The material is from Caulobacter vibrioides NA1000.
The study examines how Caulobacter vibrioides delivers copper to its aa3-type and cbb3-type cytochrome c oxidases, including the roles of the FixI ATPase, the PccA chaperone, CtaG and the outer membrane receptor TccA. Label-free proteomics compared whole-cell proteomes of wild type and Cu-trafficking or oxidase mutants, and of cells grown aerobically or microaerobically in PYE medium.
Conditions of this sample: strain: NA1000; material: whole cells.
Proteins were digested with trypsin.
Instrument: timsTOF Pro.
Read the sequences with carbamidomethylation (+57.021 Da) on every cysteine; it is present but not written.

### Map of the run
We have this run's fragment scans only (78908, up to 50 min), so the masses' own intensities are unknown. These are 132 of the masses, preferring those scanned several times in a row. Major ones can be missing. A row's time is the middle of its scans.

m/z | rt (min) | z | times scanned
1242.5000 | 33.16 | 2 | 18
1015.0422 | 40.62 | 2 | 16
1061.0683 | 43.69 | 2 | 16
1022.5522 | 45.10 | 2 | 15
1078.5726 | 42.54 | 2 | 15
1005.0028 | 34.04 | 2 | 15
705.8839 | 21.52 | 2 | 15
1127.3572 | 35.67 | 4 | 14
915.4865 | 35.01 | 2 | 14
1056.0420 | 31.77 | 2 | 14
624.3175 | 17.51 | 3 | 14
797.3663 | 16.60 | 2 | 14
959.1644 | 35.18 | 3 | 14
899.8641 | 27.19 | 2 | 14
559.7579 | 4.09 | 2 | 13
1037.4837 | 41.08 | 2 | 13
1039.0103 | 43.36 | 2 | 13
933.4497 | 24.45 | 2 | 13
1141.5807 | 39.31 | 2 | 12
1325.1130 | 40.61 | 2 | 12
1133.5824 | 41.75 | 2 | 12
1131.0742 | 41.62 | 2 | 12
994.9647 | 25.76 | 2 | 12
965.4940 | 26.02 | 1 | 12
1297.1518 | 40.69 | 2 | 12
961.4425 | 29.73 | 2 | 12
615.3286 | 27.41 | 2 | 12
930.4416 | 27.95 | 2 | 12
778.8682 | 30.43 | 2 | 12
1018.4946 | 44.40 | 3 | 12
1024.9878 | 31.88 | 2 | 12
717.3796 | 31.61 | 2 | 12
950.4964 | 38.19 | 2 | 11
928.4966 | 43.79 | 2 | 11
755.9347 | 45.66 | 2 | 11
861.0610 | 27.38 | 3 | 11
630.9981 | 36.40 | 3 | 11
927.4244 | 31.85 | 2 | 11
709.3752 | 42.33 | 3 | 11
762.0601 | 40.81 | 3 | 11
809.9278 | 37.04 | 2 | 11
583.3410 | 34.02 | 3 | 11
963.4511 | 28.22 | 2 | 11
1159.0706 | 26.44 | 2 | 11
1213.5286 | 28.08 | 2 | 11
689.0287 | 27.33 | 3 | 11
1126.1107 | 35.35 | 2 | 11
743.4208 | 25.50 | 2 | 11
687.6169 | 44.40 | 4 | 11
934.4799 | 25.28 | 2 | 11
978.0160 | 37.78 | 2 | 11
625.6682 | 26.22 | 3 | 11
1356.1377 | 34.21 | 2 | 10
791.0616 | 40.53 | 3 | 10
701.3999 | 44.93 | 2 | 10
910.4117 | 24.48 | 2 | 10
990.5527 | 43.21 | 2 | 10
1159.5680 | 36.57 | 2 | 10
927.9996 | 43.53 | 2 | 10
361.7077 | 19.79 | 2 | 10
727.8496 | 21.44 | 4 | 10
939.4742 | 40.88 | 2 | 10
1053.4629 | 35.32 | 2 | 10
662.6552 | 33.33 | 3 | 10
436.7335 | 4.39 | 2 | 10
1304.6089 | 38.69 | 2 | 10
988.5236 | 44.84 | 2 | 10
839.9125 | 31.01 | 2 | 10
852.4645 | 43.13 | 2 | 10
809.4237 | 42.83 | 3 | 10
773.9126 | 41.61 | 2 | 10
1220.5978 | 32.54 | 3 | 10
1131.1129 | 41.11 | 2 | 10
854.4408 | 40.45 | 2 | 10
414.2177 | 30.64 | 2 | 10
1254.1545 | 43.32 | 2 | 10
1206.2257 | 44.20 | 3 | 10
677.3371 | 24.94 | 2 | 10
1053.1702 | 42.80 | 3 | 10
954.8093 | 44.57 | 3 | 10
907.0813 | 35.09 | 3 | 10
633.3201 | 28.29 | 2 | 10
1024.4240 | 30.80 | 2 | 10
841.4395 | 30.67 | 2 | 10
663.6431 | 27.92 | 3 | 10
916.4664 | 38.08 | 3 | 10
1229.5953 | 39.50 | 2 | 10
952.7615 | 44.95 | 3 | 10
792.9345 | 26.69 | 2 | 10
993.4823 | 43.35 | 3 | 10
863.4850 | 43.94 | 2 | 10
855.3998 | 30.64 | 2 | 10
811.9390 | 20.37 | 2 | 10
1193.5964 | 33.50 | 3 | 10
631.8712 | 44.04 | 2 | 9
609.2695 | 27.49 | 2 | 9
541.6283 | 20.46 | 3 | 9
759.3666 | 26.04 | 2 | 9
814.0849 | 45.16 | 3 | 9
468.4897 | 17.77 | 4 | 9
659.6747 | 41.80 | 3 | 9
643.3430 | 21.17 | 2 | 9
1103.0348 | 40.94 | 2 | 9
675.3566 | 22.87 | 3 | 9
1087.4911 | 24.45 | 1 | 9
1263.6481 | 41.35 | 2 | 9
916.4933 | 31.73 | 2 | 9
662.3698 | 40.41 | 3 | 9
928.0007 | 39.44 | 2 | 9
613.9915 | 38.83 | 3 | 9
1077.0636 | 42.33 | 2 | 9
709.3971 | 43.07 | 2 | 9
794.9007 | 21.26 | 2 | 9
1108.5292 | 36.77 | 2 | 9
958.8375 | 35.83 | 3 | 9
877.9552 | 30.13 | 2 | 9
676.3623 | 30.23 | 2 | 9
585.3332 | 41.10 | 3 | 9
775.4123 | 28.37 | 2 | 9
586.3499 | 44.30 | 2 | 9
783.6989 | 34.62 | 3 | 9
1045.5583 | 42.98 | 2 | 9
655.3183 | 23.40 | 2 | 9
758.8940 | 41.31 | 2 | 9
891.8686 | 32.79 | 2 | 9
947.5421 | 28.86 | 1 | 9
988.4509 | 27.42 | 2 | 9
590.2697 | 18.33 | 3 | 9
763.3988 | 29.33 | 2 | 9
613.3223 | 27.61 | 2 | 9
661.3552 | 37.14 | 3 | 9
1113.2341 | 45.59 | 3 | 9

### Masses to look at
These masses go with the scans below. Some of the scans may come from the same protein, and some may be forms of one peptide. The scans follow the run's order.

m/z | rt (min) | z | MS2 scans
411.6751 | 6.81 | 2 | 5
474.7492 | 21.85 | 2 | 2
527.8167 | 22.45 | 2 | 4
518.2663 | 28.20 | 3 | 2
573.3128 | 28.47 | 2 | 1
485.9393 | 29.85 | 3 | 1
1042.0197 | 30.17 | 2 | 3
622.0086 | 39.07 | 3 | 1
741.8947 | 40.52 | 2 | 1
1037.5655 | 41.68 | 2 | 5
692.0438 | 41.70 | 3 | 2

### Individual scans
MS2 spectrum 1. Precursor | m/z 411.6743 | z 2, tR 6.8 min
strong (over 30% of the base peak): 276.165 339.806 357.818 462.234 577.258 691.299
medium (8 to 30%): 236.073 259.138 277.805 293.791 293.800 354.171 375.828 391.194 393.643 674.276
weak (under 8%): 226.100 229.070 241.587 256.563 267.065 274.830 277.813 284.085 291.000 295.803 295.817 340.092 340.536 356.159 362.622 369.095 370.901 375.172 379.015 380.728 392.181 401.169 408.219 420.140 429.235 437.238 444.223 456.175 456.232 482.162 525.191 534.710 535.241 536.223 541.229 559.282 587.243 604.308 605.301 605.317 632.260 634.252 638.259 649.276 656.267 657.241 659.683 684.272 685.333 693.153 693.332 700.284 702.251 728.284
Assignments:
276.17	y(2)
391.19	y(3)
462.23	y(4)
577.26	y(5)
691.30	y(6)
259.14	y(2)-NH3
444.22	y(4)-H2O
674.28	y(6)-NH3
Proposed peptides:
* MNDADTR: firm, 99%
From: PaaI-family thioesterase (CCNA_03761, A0A0H3CFV5)

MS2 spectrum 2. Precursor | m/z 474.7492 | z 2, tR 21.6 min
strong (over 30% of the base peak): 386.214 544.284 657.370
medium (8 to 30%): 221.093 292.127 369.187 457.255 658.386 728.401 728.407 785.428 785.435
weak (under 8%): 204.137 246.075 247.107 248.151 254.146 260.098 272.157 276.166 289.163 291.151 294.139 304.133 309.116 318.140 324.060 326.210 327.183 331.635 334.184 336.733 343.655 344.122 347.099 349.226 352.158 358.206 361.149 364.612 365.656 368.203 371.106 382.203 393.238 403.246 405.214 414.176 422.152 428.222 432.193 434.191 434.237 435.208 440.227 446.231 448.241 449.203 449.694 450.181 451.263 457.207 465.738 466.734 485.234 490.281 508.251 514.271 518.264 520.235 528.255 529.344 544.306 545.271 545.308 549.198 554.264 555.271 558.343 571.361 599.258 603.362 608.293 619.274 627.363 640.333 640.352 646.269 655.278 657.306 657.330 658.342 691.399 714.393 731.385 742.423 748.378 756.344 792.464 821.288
Assignments:
289.16	y(3)
386.21	y(4)
457.26	y(5)
544.28	y(6)
657.37	y(7)
728.41	y(8)
785.43	y(9)
221.09	b(2)
292.13	b(3)
405.21	b(4)
368.20	y(4)-H2O
369.19	y(4)-NH3
440.23	y(5)-NH3
545.27	b(6)-H2O
Proposed peptides:
* YGALSAPGGR: firm, 99%
From: histidine kinase (CCNA_03003, A0A0H3CB64)

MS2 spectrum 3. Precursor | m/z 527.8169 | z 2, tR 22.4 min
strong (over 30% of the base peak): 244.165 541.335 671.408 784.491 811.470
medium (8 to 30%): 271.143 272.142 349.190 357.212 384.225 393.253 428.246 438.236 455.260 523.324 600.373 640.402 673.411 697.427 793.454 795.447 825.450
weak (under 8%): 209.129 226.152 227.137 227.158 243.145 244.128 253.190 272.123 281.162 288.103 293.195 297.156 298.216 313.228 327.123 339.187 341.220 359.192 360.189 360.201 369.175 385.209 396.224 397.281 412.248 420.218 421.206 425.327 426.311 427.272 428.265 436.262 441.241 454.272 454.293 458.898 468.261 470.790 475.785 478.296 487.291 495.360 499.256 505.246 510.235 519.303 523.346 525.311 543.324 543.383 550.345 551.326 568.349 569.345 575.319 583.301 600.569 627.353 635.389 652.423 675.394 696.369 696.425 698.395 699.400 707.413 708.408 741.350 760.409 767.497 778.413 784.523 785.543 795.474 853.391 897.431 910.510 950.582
Assignments:
244.17	y(2)
359.19	y(3)
487.29	y(4)
600.37	y(5)
671.41	y(6)
784.49	y(7)
470.79	y(9)(2+)
271.14	b(3)
384.23	b(4)
455.26	b(5)
568.35	b(6)
811.47	b(8)
227.14	y(2)-NH3
438.24	b(5)-NH3
550.35	b(6)-H2O
551.33	b(6)-NH3
793.45	b(8)-H2O
243.15	a(3)
519.30	prec-NH3(2+)
244.13	int. KD
341.22	int. GVIA
357.21	int. IKD
397.28	int. VIAI
426.31	int. IAIK
Proposed peptides:
* NGVIAIKDPK: firm, 99%
From: Lipoprotein (CCNA_02747, A0A0H3CD03)

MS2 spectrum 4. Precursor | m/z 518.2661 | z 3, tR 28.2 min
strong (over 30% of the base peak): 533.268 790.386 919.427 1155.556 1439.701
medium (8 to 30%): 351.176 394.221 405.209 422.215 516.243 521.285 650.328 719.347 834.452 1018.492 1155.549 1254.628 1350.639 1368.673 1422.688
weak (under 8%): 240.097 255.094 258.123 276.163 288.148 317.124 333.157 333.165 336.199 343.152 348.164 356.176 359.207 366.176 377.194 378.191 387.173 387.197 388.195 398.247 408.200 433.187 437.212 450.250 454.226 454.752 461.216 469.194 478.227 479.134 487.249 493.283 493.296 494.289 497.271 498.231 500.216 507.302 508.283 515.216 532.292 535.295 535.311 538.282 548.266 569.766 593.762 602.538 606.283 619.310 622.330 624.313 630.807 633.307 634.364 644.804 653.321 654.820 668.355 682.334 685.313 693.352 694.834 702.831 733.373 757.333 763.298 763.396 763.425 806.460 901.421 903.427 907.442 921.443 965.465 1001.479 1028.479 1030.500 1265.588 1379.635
Assignments:
276.16	y(2)
405.21	y(3)
533.27	y(4)
719.35	y(5)
790.39	y(6)
919.43	y(7)
1018.49	y(8)
1155.56	y(9)
1254.63	y(10)
1368.67	y(11)
1439.70	y(12)
398.25	b(4)
535.30	b(5)
634.36	b(6)
763.40	b(7)
834.45	b(8)
387.20	y(3)-H2O
516.24	y(4)-NH3
351.18	y(5)-H2O(2+)
901.42	y(7)-H2O
1001.48	y(8)-NH3
569.77	y(9)-NH3(2+)
619.31	y(10)-NH3(2+)
1350.64	y(11)-H2O
1422.69	y(12)-NH3
630.81	b(11)-NH3(2+)
507.30	a(5)
258.12	int. AW
348.16	int. HVE-H2O
366.18	int. HVE
422.22	int. ANVH
437.21	int. HVEA
Proposed peptides:
* IANVHVEAWQETR: firm, 99%
From: PaaI-family thioesterase (CCNA_03761, A0A0H3CFV5)

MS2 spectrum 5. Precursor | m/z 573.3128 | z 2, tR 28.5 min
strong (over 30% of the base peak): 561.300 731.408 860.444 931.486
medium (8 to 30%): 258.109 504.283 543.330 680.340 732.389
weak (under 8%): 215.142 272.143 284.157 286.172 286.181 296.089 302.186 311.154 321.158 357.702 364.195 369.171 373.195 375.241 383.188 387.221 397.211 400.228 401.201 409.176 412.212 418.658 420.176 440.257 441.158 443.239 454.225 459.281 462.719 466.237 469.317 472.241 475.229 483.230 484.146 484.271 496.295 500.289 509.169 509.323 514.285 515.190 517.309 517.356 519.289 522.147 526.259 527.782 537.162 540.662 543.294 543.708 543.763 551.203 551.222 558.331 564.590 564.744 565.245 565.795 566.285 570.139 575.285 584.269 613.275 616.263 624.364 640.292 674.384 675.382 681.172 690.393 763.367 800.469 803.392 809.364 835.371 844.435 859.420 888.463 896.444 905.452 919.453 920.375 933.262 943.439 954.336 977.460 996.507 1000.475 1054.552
Assignments:
375.24	y(3)
504.28	y(4)
561.30	y(5)
674.38	y(6)
731.41	y(7)
860.44	y(8)
931.49	y(9)
466.24	y(9)(2+)
215.14	b(2)
286.17	b(3)
472.24	b(5)
543.29	y(5)-H2O
272.14	y(5)-H2O(2+)
514.29	y(10)-NH3(2+)
397.21	b(4)-H2O
454.23	b(5)-H2O
258.11	int. AEG
401.20	int. IGET
Proposed peptides:
* TLAEGIGETVR: firm, 99%
From: Alpha-ketoglutaric semialdehyde dehydrogenase xylA (xylA, A0A0H3C801)

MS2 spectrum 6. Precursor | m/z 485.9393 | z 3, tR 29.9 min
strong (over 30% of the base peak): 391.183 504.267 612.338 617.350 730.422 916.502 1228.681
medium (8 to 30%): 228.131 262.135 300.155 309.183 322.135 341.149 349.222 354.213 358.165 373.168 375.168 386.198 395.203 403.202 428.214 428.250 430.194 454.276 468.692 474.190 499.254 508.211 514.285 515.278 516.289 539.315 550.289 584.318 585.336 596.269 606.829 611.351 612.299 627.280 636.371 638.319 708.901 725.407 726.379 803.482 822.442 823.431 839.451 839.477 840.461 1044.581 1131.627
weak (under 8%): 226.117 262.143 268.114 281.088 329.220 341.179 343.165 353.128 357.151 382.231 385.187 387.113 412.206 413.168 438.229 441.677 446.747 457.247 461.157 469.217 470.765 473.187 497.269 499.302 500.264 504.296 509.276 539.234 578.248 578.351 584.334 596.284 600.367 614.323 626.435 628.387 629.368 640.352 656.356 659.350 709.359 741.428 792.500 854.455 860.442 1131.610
Assignments:
262.14	y(2)
391.18	y(3)
504.27	y(4)
617.35	y(5)
309.18	y(5)(2+)
730.42	y(6)
916.50	y(8)
1044.58	y(9)
1131.63	y(10)
1228.68	y(11)
228.13	b(2)
726.38	b(7)
839.45	b(8)
373.17	y(3)-H2O
514.29	y(9)-NH3(2+)
638.32	b(6)-NH3
709.36	b(7)-NH3
822.44	b(8)-NH3
300.16	int. DAL
428.21	int. PSKD
428.25	int. KDAL
499.25	int. PSKDA
612.34	int. PSKDAL
Proposed peptides:
* LNPSKDALIIEDK: firm, 99%
From: Lipoprotein (CCNA_02747, A0A0H3CD03)

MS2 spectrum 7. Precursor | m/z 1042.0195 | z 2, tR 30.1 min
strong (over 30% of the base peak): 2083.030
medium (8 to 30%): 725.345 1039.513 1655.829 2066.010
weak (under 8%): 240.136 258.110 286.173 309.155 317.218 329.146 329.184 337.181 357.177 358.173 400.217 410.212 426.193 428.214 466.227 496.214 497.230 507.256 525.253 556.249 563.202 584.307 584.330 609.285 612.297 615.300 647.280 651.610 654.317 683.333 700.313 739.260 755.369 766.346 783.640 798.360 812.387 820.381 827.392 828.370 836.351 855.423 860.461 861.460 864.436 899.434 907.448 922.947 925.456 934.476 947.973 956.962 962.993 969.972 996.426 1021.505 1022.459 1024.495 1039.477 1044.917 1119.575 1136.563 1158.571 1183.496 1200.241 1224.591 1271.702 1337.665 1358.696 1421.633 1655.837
Assignments:
317.22	y(3)
860.46	y(8)
1158.57	y(11)
1358.70	y(13)
1655.83	y(16)
956.96	y(19)(2+)
357.18	b(4)
428.21	b(5)
725.35	b(8)
812.39	b(9)
925.46	b(10)
1039.51	b(11)
1136.56	b(12)
855.42	y(17)-NH3(2+)
947.97	y(19)-H2O(2+)
507.26	b(6)-H2O
907.45	b(10)-H2O
1021.51	b(11)-H2O
1022.46	b(11)-NH3
1421.63	b(15)-NH3
329.18	a(4)
400.22	a(5)
2083.03	prec
240.14	int. APA
258.11	int. AAD
329.15	int. NDV
612.30	int. PAESLN
Proposed peptides:
* VAADAPAESLNPSNTNDVVAK: firm, 99%
From: Alpha-ketoglutaric semialdehyde dehydrogenase xylA (xylA, A0A0H3C801)

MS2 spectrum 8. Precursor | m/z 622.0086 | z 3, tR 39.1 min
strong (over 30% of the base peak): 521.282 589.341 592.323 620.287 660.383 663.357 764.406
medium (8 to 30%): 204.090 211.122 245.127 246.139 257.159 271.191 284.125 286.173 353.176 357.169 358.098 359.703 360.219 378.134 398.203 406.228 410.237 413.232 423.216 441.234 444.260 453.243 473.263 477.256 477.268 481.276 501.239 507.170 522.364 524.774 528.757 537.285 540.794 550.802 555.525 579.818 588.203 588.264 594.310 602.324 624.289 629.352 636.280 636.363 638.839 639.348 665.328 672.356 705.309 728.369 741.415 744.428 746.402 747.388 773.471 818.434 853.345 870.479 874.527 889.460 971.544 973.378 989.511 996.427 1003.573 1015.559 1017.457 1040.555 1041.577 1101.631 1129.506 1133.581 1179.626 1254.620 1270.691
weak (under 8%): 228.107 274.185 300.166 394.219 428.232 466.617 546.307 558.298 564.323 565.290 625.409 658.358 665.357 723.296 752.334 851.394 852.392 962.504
Assignments:
274.19	y(2)
589.34	y(5)
660.38	y(6)
773.47	y(7)
874.53	y(8)
1003.57	y(9)
550.80	y(10)(2+)
521.28	b(6)
592.32	b(7)
663.36	b(8)
764.41	b(9)
257.16	y(2)-NH3
746.40	b(9)-H2O
564.32	a(7)
286.17	int. TLA
441.23	int. PETL
Proposed peptides:
* AGHGVVAATPETLAIMAVR: firm, 99%
From: mRNA 3'-end processing factor (CCNA_03759, A0A0H3CDY8)

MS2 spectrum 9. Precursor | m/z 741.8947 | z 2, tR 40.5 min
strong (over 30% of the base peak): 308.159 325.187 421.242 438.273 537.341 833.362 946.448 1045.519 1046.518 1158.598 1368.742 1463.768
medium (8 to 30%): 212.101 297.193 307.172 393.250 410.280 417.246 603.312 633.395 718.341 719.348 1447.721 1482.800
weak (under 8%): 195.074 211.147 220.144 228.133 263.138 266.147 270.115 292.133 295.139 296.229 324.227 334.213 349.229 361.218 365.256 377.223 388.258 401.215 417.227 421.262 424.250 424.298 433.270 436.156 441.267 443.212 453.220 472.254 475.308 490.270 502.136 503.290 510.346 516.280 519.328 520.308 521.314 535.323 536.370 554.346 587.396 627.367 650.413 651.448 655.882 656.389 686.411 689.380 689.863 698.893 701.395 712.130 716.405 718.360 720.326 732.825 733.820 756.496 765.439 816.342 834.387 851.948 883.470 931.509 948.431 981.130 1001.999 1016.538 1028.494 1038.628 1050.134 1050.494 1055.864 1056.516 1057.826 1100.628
Assignments:
417.25	y(3)
603.31	y(5)
718.34	y(6)
833.36	y(7)
946.45	y(8)
1045.52	y(9)
1158.60	y(10)
1368.74	y(12)
212.10	b(2)
325.19	b(3)
438.27	b(4)
537.34	b(5)
650.41	b(6)
765.44	b(7)
816.34	y(7)-NH3
1028.49	y(9)-NH3
195.07	b(2)-NH3
307.17	b(3)-H2O
308.16	b(3)-NH3
421.24	b(4)-NH3
519.33	b(5)-H2O
520.31	b(5)-NH3
633.40	b(6)-NH3
297.19	a(3)
324.23	int. PLI
443.21	int. VLDD
1046.52	y(9) iso1
Proposed peptides:
* NPLIVLDDADLER: firm, 99%
From: Alpha-ketoglutaric semialdehyde dehydrogenase xylA (xylA, A0A0H3C801)
Likely interfering peptide: IGGAFPGQVAVVALGK (2+), giving b(3) 228.13, y(4) 388.26, y(8) 756.50, y(11) 1038.63

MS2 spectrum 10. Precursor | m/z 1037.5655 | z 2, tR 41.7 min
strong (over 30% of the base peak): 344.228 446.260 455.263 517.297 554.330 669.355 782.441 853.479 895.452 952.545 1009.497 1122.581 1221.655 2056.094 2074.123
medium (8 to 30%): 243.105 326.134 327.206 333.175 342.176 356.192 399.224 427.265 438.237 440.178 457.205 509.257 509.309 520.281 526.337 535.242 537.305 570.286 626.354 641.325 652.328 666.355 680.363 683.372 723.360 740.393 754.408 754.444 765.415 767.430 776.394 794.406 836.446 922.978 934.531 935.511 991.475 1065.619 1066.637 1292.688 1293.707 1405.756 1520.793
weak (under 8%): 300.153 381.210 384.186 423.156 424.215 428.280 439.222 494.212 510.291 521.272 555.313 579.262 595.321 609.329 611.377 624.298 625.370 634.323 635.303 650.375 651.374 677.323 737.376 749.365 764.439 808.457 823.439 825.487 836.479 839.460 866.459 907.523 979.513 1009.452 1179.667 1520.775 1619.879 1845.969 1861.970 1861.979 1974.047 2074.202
Assignments:
333.18	y(3)
446.26	y(4)
517.30	y(5)
680.36	y(6)
794.41	y(7)
895.45	y(8)
1009.50	y(9)
1122.58	y(10)
1221.66	y(11)
1292.69	y(12)
1405.76	y(13)
1520.79	y(14)
1619.88	y(15)
1861.97	y(17)
327.21	b(3)
455.26	b(4)
554.33	b(5)
669.36	b(6)
782.44	b(7)
853.48	b(8)
952.55	b(9)
1065.62	b(10)
1179.67	b(11)
776.39	y(7)-H2O
991.48	y(9)-H2O
922.98	y(17)-NH3(2+)
979.51	y(18)-NH3(2+)
438.24	b(4)-NH3
537.31	b(5)-NH3
652.33	b(6)-NH3
764.44	b(7)-H2O
765.42	b(7)-NH3
836.45	b(8)-NH3
934.53	b(9)-H2O
935.51	b(9)-NH3
427.27	a(4)
526.34	a(5)
754.44	a(7)
825.49	a(8)
2074.12	prec
300.15	int. DLA
342.18	int. NQV
356.19	int. LNQ
399.22	int. VDLA
457.21	int. NQVD
Proposed peptides:
* VLNQVDLAVINTNYALDAK: firm, 99%
From: Lipoprotein (CCNA_02747, A0A0H3CD03)

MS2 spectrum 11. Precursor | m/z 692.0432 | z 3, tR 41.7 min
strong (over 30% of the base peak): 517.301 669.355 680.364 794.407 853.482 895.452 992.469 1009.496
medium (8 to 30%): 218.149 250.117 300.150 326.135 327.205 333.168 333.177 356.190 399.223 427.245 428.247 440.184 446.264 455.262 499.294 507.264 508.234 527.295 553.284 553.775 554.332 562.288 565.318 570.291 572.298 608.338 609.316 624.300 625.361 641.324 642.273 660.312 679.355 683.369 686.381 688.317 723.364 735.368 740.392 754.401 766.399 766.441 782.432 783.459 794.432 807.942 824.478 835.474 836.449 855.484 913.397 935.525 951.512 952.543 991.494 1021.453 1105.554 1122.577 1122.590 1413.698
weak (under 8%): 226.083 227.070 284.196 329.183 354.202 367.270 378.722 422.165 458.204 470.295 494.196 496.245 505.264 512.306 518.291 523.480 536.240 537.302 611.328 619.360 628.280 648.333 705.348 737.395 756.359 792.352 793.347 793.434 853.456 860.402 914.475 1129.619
The same neutral mass as scan 10, at another charge and at about the same time. The peaks in common include scan 10's y(3), y(4), y(5), y(6), y(7), y(8), y(9) and y(10).
Assignments:
218.15	y(2)
333.18	y(3)
446.26	y(4)
517.30	y(5)
680.36	y(6)
794.41	y(7)
895.45	y(8)
1009.50	y(9)
1122.58	y(10)
611.33	y(11)(2+)
327.21	b(3)
455.26	b(4)
554.33	b(5)
669.36	b(6)
782.43	b(7)
853.48	b(8)
952.54	b(9)
428.25	y(4)-H2O
499.29	y(5)-H2O
991.49	y(9)-H2O
992.47	y(9)-NH3
496.25	y(9)-H2O(2+)
1105.55	y(10)-NH3
553.28	y(10)-NH3(2+)
537.30	b(5)-NH3
835.47	b(8)-H2O
836.45	b(8)-NH3
935.53	b(9)-NH3
686.38	prec-NH3(3+)
284.20	int. LAV
329.18	int. INT
399.22	int. VDLA
Proposed peptides:
* VLNQVDLAVINTNYALDAK: firm, 99%
From: Lipoprotein (CCNA_02747, A0A0H3CD03)

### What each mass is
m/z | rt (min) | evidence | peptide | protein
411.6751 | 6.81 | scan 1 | MNDADTR | PaaI-family thioesterase (A0A0H3CFV5)
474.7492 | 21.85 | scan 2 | YGALSAPGGR | histidine kinase (A0A0H3CB64)
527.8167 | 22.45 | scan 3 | NGVIAIKDPK | Lipoprotein (A0A0H3CD03)
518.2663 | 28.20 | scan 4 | IANVHVEAWQETR | PaaI-family thioesterase (A0A0H3CFV5)
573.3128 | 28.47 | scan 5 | TLAEGIGETVR | xylA
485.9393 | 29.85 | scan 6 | LNPSKDALIIEDK | Lipoprotein (A0A0H3CD03)
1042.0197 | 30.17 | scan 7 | VAADAPAESLNPSNTNDVVAK | xylA
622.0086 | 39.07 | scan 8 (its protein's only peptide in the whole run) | AGHGVVAATPETLAIMAVR | mRNA 3'-end processing factor (A0A0H3CDY8) (rests on one peptide)
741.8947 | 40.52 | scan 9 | NPLIVLDDADLER | xylA
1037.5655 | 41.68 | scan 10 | VLNQVDLAVINTNYALDAK | Lipoprotein (A0A0H3CD03)
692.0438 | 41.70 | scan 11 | VLNQVDLAVINTNYALDAK | Lipoprotein (A0A0H3CD03)

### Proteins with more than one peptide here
- Scans 1 and 4: 2 peptides of PaaI-family thioesterase (CCNA_03761, A0A0H3CFV5). These scans cover residues 1-7 and 109-121 of its 139 residues.
- Scans 3, 6, 10 and 11: 3 peptides of Lipoprotein (CCNA_02747, A0A0H3CD03). These scans cover residues 153-162 and 191-222 of its 270 residues.
- Scans 5, 7 and 9: 3 peptides of Alpha-ketoglutaric semialdehyde dehydrogenase xylA (xylA, A0A0H3C801). These scans cover residues 14-34, 94-104 and 252-264 of its 478 residues.